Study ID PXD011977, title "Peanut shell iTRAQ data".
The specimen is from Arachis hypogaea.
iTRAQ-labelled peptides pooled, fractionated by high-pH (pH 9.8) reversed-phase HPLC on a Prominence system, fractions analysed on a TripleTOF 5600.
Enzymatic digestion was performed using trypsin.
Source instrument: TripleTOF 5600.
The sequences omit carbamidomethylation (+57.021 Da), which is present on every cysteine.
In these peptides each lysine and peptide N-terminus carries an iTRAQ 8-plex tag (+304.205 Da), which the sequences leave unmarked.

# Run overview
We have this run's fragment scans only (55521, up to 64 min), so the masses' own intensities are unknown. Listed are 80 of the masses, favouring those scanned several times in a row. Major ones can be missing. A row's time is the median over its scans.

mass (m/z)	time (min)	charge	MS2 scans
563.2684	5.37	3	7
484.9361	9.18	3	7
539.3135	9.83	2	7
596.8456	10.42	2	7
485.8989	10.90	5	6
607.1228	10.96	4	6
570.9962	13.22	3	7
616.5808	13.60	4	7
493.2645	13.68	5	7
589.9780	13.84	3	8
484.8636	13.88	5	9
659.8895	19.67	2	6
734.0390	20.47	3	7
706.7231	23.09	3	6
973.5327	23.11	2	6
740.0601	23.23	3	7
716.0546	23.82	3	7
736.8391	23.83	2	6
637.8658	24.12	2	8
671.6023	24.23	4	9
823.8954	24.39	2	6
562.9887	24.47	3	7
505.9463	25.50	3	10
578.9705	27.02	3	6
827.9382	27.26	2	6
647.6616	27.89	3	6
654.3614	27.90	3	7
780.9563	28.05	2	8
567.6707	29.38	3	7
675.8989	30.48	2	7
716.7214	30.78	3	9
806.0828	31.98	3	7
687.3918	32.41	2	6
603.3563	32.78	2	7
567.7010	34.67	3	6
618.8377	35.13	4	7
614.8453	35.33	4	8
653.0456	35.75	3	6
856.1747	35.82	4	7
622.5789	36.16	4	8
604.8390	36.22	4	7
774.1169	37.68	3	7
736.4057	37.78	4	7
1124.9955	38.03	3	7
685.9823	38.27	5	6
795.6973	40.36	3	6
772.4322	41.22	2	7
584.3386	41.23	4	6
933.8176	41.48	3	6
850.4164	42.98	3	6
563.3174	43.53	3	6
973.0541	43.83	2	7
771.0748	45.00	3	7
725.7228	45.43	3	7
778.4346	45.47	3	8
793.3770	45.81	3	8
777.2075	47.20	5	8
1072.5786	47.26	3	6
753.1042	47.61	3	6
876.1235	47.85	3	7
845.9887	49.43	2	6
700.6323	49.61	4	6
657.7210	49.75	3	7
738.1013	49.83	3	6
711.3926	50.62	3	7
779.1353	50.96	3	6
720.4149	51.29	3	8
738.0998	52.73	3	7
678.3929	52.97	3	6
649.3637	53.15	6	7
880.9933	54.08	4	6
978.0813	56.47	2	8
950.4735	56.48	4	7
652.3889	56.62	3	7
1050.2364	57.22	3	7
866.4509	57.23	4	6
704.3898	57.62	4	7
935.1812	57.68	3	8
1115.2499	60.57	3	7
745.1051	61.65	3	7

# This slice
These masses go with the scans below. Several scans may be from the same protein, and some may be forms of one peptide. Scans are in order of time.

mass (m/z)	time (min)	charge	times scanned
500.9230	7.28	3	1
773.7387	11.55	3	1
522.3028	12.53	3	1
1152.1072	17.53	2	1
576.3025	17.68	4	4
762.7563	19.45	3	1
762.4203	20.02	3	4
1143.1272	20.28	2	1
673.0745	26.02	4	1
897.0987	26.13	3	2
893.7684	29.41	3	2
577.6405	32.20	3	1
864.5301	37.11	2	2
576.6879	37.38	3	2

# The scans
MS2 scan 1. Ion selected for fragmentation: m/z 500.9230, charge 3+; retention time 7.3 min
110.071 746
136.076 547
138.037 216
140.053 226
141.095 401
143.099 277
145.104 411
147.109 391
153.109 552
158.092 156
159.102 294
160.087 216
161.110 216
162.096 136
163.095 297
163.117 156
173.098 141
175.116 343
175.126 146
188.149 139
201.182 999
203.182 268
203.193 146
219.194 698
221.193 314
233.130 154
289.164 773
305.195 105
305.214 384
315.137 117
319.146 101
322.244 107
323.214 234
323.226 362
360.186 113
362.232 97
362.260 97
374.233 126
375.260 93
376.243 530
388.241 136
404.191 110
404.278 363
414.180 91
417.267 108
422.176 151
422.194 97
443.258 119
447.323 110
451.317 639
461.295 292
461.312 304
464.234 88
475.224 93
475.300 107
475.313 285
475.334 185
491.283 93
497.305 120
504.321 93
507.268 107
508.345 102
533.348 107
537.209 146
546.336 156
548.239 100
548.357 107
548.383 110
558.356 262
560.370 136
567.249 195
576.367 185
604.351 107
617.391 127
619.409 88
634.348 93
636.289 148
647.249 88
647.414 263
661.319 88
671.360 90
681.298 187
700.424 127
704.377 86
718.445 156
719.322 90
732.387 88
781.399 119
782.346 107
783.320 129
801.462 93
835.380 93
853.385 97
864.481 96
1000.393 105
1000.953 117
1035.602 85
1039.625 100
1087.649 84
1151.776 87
Candidate: VGVGTM[Oxidation]VDSCR
Est. probability: 90%
Protein: a variant or close relative of mannitol dehydrogenase (Ahy_Scaffold1g107478, A0A444WW12)
Fragment assignments: 158.092 is y1-17, 175.116 is y1, 305.214 is intact tag, 404.278 is b1, 422.176 is y3, 461.295 is b2, 537.209 is y4, 560.370 is b3, 617.391 is b4, 636.289 is y5, 700.424 is b5-18, 718.445 is b5, 783.320 is y6

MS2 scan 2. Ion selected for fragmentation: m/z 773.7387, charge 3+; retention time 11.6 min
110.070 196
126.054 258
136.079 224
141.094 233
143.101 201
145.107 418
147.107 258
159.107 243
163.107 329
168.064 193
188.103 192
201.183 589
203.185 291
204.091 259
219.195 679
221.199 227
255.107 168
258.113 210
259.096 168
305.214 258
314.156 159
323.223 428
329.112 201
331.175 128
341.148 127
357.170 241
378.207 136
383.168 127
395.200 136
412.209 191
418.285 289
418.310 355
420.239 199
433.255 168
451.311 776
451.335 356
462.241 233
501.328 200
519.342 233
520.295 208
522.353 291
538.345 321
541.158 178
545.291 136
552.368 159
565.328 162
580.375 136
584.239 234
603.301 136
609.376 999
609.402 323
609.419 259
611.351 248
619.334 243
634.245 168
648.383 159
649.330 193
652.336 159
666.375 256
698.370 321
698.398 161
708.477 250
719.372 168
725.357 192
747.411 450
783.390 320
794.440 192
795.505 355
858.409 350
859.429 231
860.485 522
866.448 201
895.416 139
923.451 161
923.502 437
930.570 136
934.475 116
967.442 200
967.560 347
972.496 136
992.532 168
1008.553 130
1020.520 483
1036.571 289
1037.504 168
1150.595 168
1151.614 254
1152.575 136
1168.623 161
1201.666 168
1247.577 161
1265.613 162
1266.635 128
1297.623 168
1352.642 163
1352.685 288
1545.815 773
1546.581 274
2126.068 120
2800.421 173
Candidate: LTM[Oxidation]QEIDNSN[Deamidated]GSVSAK
Est. probability: 60%
Other contenders: LTM[Oxidation]QEIDN[Deamidated]SNGSVSAK [20%]; LTM[Oxidation]QEIDNSNGSVSAK with an M+1 precursor [10%]
Protein: Bet v I/Major latex protein domain-containing protein (Ahy_A08g040489, A0A445C009)
Fragment assignments for the first candidate: 305.214 is intact tag, 451.311 is y1, 501.328 is b2-18, 519.342 is b2, 522.353 is y2, 609.376 is y3, 666.375 is b3, 794.440 is b4, 1036.571 is b6, 1150.595 is y9-18, 1151.614 is b7, 1168.623 is y9, 1265.613 is b8, 1266.635 is y10-17, 1352.685 is b9

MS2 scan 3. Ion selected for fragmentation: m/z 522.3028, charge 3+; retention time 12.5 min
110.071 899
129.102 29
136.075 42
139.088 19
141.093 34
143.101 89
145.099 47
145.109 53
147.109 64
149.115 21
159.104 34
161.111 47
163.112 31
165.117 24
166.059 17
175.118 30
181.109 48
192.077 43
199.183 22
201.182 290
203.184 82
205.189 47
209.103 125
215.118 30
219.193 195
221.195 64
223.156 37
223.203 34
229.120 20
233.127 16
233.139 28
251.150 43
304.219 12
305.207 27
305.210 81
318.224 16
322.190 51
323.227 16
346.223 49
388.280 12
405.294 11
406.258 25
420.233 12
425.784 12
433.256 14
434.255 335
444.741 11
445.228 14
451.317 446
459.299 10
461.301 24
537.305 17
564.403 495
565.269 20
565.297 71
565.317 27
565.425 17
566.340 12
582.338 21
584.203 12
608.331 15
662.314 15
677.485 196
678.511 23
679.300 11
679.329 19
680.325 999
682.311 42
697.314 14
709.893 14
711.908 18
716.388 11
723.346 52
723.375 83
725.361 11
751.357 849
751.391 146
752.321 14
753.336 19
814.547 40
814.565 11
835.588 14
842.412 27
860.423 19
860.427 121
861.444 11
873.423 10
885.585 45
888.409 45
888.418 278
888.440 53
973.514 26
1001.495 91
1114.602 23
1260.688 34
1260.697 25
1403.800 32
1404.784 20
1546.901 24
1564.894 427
Candidate: EMDAHLLK
Est. probability: 99%
Protein: Bet v I/Major latex protein domain-containing protein (Ahy_A08g040489, A0A445C009)
Fragment assignments: 110.071 is imm(H), 181.109 is int. AH-28, 209.103 is int. AH, 223.156 is int. HL-28, 251.150 is int. HL, 305.210 is intact tag, 322.190 is int. AHL, 406.258 is a1, 434.255 is b1, 451.317 is y1, 537.305 is a2, 564.403 is y2, 565.297 is b2, 662.314 is b3-18, 677.485 is y3, 680.325 is b3, 751.357 is b4, 814.547 is y4, 860.423 is a5, 885.585 is y5, 888.418 is b5, 973.514 is a6, 1001.495 is b6, 1114.602 is b7, 1564.894 is p

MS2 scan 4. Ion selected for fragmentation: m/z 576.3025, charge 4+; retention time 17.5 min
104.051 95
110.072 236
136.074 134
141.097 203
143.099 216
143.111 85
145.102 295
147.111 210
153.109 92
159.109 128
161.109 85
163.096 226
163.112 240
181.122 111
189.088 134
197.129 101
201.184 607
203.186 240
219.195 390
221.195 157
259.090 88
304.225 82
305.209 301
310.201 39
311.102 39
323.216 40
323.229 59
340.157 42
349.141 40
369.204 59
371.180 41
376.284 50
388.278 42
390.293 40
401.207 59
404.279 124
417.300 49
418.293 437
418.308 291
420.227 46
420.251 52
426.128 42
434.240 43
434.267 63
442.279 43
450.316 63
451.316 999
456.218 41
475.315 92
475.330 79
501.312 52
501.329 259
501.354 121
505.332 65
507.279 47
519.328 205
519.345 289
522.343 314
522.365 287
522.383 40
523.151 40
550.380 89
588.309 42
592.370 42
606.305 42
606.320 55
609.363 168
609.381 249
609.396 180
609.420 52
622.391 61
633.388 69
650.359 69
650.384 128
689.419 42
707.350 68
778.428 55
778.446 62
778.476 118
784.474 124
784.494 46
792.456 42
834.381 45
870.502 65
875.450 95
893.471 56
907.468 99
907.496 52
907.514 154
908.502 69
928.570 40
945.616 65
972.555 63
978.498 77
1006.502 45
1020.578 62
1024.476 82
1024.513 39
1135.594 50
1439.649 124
Candidate: LTMQEIDNSNGSVSAK
Est. probability: 90%
Protein: Bet v I/Major latex protein domain-containing protein (Ahy_A08g040489, A0A445C009)
Fragment assignments: 104.051 is imm(M), 418.293 is b1, 451.316 is y1, 501.329 is b2-18, 505.332 is y2-17, 519.345 is b2, 522.365 is y2, 592.370 is y3-17, 609.381 is y3, 622.391 is a3, 650.384 is b3, 778.446 is b4, 907.496 is b5, 1020.578 is b6, 1135.594 is b7

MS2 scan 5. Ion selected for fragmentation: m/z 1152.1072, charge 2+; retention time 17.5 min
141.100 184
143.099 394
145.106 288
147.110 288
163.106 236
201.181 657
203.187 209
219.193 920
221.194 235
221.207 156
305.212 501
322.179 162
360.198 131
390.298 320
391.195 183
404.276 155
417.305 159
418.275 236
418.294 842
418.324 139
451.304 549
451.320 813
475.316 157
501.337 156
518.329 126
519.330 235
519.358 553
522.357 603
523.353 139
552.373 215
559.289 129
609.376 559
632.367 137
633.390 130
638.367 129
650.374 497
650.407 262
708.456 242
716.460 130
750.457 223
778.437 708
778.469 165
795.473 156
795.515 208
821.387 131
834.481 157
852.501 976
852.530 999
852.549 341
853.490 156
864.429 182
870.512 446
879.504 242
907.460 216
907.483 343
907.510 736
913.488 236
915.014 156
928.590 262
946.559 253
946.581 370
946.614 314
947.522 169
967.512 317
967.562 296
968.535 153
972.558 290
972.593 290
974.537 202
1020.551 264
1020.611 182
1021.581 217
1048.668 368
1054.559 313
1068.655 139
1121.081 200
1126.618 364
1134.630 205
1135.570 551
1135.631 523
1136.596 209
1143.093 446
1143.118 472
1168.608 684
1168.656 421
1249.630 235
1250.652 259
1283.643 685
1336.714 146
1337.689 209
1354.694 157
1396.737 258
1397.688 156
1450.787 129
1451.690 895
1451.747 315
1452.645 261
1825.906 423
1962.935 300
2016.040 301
Compared with scan 4, this peptide measures about 1.02 Da heavier. Shared peaks include scan 4's b1, b3, b4, b5, b7, y1, y2 and y3.
Candidate: LTMQEIDNSN[Deamidated]GSVSAK
Est. probability: 99%
Protein: Bet v I/Major latex protein domain-containing protein (Ahy_A08g040489, A0A445C009)
Fragment assignments: 305.212 is intact tag, 390.298 is a1, 418.294 is b1, 451.320 is y1, 501.337 is b2-18, 522.357 is y2, 609.376 is y3, 632.367 is b3-18, 650.374 is b3, 708.456 is y4, 778.437 is b4, 778.469 is y5-17, 795.473 is y5, 834.481 is y6-18, 852.501 is y6, 907.483 is b5, 967.512 is y7, 1020.551 is b6, 1054.559 is y8, 1135.570 is b7, 1143.093 is p-18^2, 1168.608 is y9, 1249.630 is b8, 1283.643 is y10, 1396.737 is y11, 1451.690 is b10

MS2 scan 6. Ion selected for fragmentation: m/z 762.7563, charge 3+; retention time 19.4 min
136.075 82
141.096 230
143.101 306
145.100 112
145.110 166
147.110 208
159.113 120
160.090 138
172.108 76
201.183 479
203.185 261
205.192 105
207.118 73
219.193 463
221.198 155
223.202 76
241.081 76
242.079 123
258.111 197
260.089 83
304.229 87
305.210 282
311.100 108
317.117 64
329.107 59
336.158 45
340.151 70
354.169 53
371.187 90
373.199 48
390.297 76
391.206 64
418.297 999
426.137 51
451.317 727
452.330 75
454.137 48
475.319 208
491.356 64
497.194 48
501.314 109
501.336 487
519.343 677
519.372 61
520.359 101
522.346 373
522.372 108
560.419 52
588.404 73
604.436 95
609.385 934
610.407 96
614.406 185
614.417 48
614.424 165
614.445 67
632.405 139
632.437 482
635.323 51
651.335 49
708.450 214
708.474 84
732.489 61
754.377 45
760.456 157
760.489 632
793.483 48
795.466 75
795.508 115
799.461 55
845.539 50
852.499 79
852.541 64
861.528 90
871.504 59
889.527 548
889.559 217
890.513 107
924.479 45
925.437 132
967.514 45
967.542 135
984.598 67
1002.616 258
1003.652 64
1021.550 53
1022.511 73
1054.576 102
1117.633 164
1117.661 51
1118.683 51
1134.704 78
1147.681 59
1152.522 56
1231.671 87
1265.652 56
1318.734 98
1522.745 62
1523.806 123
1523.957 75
Candidate: LTIQEIDNSN[Deamidated]GSVSAK with an M+1 precursor
Est. probability: 90%
Protein: a variant or close relative of Bet v I/Major latex protein domain-containing protein (Ahy_A08g040489, A0A445C009)
Fragment assignments: 260.089 is int. SN[Deamidated]G, 305.210 is intact tag, 390.297 is a1, 418.297 is b1, 451.317 is y1, 491.356 is a2, 501.336 is b2-18, 519.343 is b2, 522.346 is y2, 604.436 is a3, 609.385 is y3, 614.417 is b3-18, 632.437 is b3, 708.450 is y4, 732.489 is a4, 754.377 is y12-18^2, 760.489 is b4, 852.499 is y6, 861.528 is a5, 871.504 is b5-18, 889.527 is b5, 967.542 is y7, 984.598 is b6-18, 1002.616 is b6, 1054.576 is y8, 1117.633 is b7, 1231.671 is b8, 1265.652 is y10-18, 1318.734 is b9

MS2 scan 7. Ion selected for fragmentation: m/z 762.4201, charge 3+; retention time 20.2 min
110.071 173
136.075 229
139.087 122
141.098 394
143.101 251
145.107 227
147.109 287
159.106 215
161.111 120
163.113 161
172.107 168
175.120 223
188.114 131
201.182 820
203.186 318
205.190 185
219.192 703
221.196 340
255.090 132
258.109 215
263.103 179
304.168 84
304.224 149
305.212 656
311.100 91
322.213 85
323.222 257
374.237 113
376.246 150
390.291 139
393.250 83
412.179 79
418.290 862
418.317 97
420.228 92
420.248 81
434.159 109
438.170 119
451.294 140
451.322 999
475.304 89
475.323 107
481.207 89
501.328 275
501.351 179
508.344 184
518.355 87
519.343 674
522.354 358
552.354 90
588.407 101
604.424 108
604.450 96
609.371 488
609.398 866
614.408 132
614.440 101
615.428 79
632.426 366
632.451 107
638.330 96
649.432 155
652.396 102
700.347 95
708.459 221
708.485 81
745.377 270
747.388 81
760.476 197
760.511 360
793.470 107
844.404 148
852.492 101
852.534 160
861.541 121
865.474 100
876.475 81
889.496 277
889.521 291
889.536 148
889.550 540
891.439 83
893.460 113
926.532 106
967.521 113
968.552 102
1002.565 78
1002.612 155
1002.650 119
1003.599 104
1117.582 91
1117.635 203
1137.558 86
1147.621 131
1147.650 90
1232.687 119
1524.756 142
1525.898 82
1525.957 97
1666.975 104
Candidate: LTIQEIDNSN[Deamidated]GSVSAK
Est. probability: 95%
Protein: a variant or close relative of Bet v I/Major latex protein domain-containing protein (Ahy_A08g040489, A0A445C009)
Fragment assignments: 305.212 is intact tag, 418.290 is b1, 451.322 is y1, 501.328 is b2-18, 519.343 is b2, 522.354 is y2, 604.424 is a3, 609.398 is y3, 614.408 is b3-18, 632.426 is b3, 708.459 is y4, 760.476 is b4, 852.492 is y6, 889.536 is b5, 967.521 is y7, 1002.612 is b6, 1117.635 is b7

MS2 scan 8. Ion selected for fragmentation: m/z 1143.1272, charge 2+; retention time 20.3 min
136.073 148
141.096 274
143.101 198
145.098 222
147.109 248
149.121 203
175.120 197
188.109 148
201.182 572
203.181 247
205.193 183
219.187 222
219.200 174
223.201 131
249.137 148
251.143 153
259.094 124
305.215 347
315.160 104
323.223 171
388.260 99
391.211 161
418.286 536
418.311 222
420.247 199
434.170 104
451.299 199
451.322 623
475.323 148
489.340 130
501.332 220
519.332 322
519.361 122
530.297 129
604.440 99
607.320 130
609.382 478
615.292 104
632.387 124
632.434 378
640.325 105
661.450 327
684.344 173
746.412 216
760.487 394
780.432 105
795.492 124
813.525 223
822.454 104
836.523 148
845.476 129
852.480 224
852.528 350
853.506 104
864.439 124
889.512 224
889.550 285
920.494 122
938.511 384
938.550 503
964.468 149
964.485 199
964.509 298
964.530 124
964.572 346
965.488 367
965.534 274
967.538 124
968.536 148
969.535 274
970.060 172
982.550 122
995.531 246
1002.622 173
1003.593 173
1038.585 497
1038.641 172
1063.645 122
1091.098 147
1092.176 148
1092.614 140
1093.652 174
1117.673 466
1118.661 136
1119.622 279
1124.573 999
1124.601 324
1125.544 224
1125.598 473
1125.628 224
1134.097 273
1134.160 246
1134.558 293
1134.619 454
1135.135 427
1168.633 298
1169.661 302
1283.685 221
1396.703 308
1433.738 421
The same neutral mass as scan 7, in a different charge state and at about the same time. The peaks in common include that scan's b3, b4, b6, y1 and y7.
Candidate: LTIQEIDNSN[Deamidated]GSVSAK
Est. probability: 80%
Protein: a variant or close relative of Bet v I/Major latex protein domain-containing protein (Ahy_A08g040489, A0A445C009), if the peptide is right
Fragment assignments: 305.215 is intact tag, 451.322 is y1, 501.332 is b2-18, 604.440 is a3, 609.382 is y3, 632.434 is b3, 760.487 is b4, 795.492 is y5, 889.512 is b5, 967.538 is y7, 968.536 is y7+i, 1002.622 is b6, 1134.619 is p-17^2, 1168.633 is y9, 1396.703 is y11, 1433.738 is b10

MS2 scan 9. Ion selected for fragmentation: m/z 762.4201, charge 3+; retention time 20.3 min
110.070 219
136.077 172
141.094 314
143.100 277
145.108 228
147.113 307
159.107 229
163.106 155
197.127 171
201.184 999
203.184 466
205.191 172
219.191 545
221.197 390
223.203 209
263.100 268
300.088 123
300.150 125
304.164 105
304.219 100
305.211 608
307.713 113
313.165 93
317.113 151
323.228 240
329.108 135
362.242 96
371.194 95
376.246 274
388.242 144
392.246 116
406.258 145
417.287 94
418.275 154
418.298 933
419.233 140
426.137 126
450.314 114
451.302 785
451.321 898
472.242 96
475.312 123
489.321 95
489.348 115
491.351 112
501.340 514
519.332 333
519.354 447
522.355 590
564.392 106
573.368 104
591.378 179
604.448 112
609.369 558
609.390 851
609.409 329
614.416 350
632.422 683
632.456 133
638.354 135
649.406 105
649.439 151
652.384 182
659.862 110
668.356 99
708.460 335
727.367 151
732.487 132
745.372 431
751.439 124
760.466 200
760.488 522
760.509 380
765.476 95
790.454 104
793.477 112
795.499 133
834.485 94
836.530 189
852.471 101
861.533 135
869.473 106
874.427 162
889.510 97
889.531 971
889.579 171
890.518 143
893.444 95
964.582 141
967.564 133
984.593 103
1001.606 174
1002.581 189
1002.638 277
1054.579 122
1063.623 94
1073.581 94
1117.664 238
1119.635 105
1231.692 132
The same precursor as scan 7 and at about the same time. Shared peaks include that scan's b2, b3, b4, b5, y1, y2, y3 and y4.
Candidate: LTIQEIDNSN[Deamidated]GSVSAK
Est. probability: 95%
Protein: a variant or close relative of Bet v I/Major latex protein domain-containing protein (Ahy_A08g040489, A0A445C009)
Fragment assignments: 317.113 is int. DNS, 371.194 is int. IQE, 418.298 is b1, 451.321 is y1, 472.242 is int. TIQE, 491.351 is a2, 501.340 is b2-18, 519.354 is b2, 522.355 is y2, 591.378 is y3-18, 609.390 is y3, 614.416 is b3-18, 632.422 is b3, 708.460 is y4, 760.488 is b4, 795.499 is y5, 861.533 is a5, 889.531 is b5, 984.593 is b6-18, 1054.579 is y8, 1231.692 is b8

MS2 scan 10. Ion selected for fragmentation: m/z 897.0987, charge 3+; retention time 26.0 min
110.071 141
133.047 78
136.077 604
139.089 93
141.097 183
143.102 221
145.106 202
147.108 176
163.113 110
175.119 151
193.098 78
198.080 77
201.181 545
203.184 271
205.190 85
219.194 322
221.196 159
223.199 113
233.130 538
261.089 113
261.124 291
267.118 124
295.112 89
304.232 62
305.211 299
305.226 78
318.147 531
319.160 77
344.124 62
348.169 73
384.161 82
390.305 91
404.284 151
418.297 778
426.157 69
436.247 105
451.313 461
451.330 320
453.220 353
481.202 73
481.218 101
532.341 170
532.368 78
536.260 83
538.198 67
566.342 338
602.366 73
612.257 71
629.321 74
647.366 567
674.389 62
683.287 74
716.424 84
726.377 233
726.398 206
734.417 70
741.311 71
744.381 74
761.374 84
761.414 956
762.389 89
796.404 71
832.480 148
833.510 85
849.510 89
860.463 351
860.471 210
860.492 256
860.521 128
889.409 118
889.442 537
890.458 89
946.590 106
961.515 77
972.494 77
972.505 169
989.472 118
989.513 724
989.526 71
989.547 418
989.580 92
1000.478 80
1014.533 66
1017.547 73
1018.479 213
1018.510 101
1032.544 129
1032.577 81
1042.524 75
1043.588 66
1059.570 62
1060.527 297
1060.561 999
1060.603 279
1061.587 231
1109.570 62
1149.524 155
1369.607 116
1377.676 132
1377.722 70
Candidate: INDNVEAPYGYMEYCDK
Est. probability: 99%
Protein: Bet v I/Major latex protein domain-containing protein (Ahy_A08g040489, A0A445C009)
Fragment assignments: 136.077 is imm(Y), 305.211 is intact tag, 318.147 is int. PYG, 390.305 is a1, 418.297 is b1, 451.313 is y1, 532.341 is b2, 566.342 is y2, 647.366 is b3, 726.377 is y3, 744.381 is b4-17, 761.414 is b4, 832.480 is a5, 860.471 is b5, 889.442 is y4, 972.494 is b6-17, 989.526 is b6, 1000.478 is y5-18, 1018.479 is y5, 1060.561 is b7, 1149.524 is y6, 1369.607 is y8, 1377.676 is b10

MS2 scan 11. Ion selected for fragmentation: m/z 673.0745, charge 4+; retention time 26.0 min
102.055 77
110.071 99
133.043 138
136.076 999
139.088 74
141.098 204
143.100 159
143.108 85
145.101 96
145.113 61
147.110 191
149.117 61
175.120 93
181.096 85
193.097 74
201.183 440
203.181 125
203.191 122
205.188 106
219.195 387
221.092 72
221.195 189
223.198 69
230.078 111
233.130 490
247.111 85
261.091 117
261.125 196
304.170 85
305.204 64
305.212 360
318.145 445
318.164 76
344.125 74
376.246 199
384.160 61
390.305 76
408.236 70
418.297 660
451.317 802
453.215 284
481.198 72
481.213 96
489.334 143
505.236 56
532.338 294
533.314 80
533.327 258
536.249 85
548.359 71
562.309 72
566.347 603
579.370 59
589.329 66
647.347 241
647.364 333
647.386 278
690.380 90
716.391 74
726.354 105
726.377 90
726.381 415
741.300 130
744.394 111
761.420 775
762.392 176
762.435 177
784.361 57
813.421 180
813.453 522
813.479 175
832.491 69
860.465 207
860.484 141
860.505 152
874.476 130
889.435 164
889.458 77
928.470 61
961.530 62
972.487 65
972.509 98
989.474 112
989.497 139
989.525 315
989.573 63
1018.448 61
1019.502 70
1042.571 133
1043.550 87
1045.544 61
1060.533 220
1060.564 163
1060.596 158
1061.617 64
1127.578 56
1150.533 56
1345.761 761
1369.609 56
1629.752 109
Same neutral mass as scan 10, at another charge and at about the same time. The peaks in common include scan 10's b5, b6, b7, y1, y2, y3, y4 and y8.
Candidate: INDNVEAPYGYMEYCDK
Est. probability: 99%
Protein: Bet v I/Major latex protein domain-containing protein (Ahy_A08g040489, A0A445C009)
Fragment assignments: 102.055 is imm(E), 133.043 is imm(C(cam)), 136.076 is imm(Y), 305.212 is intact tag, 318.145 is int. PYG, 390.305 is a1, 418.297 is b1, 451.317 is y1, 532.338 is b2, 566.347 is y2, 647.364 is b3, 726.377 is y3, 744.394 is b4-17, 761.420 is b4, 832.491 is a5, 860.484 is b5, 889.435 is y4, 961.530 is a6, 972.487 is b6-17, 989.525 is b6, 1043.550 is b7-17, 1060.564 is b7, 1369.609 is y8, 1629.752 is y10

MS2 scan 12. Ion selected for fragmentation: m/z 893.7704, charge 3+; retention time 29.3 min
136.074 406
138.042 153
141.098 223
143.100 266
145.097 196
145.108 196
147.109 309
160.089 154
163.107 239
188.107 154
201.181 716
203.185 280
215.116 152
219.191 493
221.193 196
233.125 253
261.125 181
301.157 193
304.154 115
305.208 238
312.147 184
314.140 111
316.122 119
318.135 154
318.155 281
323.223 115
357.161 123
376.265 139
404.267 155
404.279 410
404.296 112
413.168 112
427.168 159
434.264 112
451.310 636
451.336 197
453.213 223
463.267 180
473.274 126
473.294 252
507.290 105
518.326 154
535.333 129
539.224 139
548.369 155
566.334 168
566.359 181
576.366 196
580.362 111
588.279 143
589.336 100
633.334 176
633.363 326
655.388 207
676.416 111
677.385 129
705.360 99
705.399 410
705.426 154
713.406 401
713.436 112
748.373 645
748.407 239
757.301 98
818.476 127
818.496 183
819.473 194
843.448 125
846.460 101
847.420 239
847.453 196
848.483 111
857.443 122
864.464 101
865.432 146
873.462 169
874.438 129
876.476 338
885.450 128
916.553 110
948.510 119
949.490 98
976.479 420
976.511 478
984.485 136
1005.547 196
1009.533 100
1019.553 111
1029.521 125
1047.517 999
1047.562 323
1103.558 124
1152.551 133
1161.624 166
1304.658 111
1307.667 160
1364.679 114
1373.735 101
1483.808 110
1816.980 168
Candidate: VNDDVEAPYGYM[Oxidation]EYFDK
Est. probability: 99%
Protein: a variant or close relative of Bet v I/Major latex protein domain-containing protein (Ahy_A08g040489, A0A445C009)
Fragment assignments: 136.074 is imm(Y), 404.279 is b1, 451.310 is y1, 518.326 is b2, 566.334 is y2, 633.363 is b3, 713.406 is y3, 748.373 is b4, 847.453 is b5, 876.476 is y4, 976.479 is b6, 1029.521 is b7-18, 1047.517 is b7, 1152.551 is y6, 1307.667 is b9, 1364.679 is b10

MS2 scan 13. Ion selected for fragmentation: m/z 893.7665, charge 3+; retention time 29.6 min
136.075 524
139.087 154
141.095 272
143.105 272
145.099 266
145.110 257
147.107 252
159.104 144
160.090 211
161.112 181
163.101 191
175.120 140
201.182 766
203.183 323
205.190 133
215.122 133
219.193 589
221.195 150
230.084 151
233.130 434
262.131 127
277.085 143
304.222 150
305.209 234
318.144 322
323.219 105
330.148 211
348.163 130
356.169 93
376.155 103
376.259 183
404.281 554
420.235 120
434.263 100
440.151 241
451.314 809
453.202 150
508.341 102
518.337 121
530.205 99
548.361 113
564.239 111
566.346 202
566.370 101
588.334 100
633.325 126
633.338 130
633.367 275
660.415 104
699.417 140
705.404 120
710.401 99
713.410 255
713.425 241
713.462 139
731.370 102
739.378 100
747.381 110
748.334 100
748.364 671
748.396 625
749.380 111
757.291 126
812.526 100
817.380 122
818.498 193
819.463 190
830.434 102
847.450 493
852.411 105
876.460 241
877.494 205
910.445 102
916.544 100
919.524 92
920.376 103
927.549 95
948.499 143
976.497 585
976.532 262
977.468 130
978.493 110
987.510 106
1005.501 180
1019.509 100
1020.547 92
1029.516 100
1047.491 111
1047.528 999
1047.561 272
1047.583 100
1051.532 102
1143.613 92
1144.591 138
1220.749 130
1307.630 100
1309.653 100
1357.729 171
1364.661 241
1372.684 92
Same precursor as scan 12 and at about the same time. Shared peaks include scan 12's b5, b6, b7, b10, y1, y2, y3 and y4.
Candidate: VNDDVEAPYGYM[Oxidation]EYFDK
Est. probability: 99%
Protein: a variant or close relative of Bet v I/Major latex protein domain-containing protein (Ahy_A08g040489, A0A445C009)
Fragment assignments: 136.075 is imm(Y), 318.144 is int. PYG, 404.281 is b1, 440.151 is int. YM[Oxidation]E, 451.314 is y1, 566.346 is y2, 713.410 is y3, 748.364 is b4, 757.291 is int. PYGYM[Oxidation]E, 830.434 is b5-17, 847.450 is b5, 852.411 is y11^2, 876.460 is y4, 948.499 is a6, 976.497 is b6, 987.510 is y5-18, 1005.501 is y5, 1029.516 is b7-18, 1047.528 is b7, 1144.591 is b8, 1307.630 is b9, 1364.661 is b10

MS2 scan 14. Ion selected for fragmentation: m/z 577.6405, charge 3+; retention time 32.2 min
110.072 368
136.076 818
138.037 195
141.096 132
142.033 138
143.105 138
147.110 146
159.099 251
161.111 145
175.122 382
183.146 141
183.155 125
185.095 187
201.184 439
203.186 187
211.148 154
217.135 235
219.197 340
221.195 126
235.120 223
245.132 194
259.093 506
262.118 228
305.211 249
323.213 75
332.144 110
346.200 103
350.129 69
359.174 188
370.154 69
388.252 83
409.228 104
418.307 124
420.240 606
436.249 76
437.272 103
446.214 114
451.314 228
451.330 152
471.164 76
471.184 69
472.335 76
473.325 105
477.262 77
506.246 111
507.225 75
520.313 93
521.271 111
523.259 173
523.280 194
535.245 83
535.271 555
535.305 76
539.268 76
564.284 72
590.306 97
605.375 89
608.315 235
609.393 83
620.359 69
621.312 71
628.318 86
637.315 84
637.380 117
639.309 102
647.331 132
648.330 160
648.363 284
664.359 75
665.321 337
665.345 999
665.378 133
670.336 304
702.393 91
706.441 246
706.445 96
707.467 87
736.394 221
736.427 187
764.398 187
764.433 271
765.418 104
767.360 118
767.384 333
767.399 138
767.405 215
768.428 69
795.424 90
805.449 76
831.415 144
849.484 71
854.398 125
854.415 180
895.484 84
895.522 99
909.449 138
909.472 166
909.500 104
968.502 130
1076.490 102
Candidate: DTSGVLSPFNFSR
Est. probability: 99%
Protein: mannitol dehydrogenase (Ahy_Scaffold1g107478, A0A444WW12)
Fragment assignments: 175.122 is y1, 305.211 is intact tag, 359.174 is int. PFN, 420.240 is b1, 523.259 is y4, 590.306 is b3-18, 608.315 is b3, 647.331 is b4-18, 665.345 is b4, 670.336 is y5, 764.398 is b5, 767.384 is y6, 854.415 is y7

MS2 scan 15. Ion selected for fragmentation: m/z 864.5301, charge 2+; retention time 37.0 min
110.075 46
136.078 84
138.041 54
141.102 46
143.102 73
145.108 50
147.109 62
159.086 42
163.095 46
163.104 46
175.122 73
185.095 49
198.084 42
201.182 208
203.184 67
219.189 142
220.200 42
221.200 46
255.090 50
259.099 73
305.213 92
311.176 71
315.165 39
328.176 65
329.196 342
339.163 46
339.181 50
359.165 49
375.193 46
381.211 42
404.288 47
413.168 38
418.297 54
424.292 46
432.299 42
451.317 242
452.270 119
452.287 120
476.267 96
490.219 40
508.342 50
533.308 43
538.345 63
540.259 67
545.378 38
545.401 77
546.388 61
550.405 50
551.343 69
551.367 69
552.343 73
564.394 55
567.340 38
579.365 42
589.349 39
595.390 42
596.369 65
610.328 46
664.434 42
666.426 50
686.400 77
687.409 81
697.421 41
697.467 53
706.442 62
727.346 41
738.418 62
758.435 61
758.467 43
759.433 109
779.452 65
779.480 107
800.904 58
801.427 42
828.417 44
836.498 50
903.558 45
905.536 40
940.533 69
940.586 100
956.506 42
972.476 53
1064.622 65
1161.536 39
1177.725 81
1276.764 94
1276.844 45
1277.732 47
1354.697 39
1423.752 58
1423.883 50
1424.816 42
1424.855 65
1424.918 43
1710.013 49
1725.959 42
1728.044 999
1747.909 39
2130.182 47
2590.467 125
Candidate: FVIDIGNTLK
Est. probability: 99%
Protein: mannitol dehydrogenase (Ahy_Scaffold1g107478, A0A444WW12)
Fragment assignments: 424.292 is a1, 451.317 is y1, 452.287 is b1, 546.388 is y2-18, 551.343 is b2, 564.394 is y2, 589.349 is y8^2, 664.434 is b3, 779.452 is b4, 779.480 is y4, 836.498 is y5, 1064.622 is y7, 1177.725 is y8, 1276.764 is y9, 1277.732 is b9, 1728.044 is p

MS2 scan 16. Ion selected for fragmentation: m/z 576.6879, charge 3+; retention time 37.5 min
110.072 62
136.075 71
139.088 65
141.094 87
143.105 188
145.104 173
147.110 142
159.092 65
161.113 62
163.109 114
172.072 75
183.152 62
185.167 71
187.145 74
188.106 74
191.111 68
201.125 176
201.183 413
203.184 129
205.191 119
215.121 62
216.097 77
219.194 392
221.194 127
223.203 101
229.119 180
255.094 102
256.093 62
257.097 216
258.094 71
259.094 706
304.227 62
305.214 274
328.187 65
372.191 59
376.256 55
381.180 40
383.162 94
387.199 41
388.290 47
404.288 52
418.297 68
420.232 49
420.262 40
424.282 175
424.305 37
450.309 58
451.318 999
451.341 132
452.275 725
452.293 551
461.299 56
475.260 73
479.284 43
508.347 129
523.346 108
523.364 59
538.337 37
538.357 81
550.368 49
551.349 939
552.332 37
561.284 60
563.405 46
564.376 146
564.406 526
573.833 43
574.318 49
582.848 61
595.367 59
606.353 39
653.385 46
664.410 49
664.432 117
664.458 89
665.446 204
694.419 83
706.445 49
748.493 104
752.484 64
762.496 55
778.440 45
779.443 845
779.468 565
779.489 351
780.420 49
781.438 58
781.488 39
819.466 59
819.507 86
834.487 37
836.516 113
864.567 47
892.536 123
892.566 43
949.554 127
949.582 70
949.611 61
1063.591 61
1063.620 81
The same neutral mass as scan 15, at another charge. Recurring here: that scan's b2, b3, b4, y1, y2, y4 and y5.
Candidate: FVIDIGNTLK
Est. probability: 99%
Protein: mannitol dehydrogenase (Ahy_Scaffold1g107478, A0A444WW12)
Fragment assignments: 305.214 is intact tag, 328.187 is int. VID, 424.282 is a1, 451.318 is y1, 452.275 is b1, 523.346 is a2, 551.349 is b2, 564.406 is y2, 664.432 is b3, 665.446 is y3, 779.468 is b4, 779.489 is y4, 836.516 is y5, 892.536 is b5, 949.554 is b6, 949.611 is y6, 1063.620 is b7

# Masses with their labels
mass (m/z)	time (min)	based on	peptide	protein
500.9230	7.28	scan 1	VGVGTM[Oxidation]VDSCR	a variant or close relative of mannitol dehydrogenase (A0A444WW12)
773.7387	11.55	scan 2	LTM[Oxidation]QEIDNSN[Deamidated]GSVSAK (uncertain)	Bet v I/Major latex protein domain-containing protein (A0A445C009)
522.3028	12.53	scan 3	EMDAHLLK	Bet v I/Major latex protein domain-containing protein (A0A445C009)
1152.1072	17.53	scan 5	LTMQEIDNSN[Deamidated]GSVSAK	Bet v I/Major latex protein domain-containing protein (A0A445C009)
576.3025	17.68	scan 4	LTMQEIDNSNGSVSAK	Bet v I/Major latex protein domain-containing protein (A0A445C009)
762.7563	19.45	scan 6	LTIQEIDNSN[Deamidated]GSVSAK with an M+1 precursor	a variant or close relative of Bet v I/Major latex protein domain-containing protein (A0A445C009)
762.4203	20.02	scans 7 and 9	LTIQEIDNSN[Deamidated]GSVSAK	a variant or close relative of Bet v I/Major latex protein domain-containing protein (A0A445C009)
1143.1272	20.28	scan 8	LTIQEIDNSN[Deamidated]GSVSAK (uncertain)	a variant or close relative of Bet v I/Major latex protein domain-containing protein (A0A445C009), if the peptide is right
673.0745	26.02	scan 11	INDNVEAPYGYMEYCDK	Bet v I/Major latex protein domain-containing protein (A0A445C009)
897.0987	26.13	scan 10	INDNVEAPYGYMEYCDK	Bet v I/Major latex protein domain-containing protein (A0A445C009)
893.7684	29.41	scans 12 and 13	VNDDVEAPYGYM[Oxidation]EYFDK	a variant or close relative of Bet v I/Major latex protein domain-containing protein (A0A445C009)
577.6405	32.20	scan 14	DTSGVLSPFNFSR	mannitol dehydrogenase (A0A444WW12)
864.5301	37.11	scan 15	FVIDIGNTLK	mannitol dehydrogenase (A0A444WW12)
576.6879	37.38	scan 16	FVIDIGNTLK	mannitol dehydrogenase (A0A444WW12)

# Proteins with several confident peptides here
- Scans 1, 14, 15 and 16: 3 peptides of mannitol dehydrogenase (Ahy_Scaffold1g107478, A0A444WW12) or of its close relatives.
- Scans 2, 3, 4, 5, 6, 7, 9, 10, 11, 12 and 13: 5 peptides of Bet v I/Major latex protein domain-containing protein (Ahy_A08g040489, A0A445C009) or of its close relatives. Scan 8 may belong here too.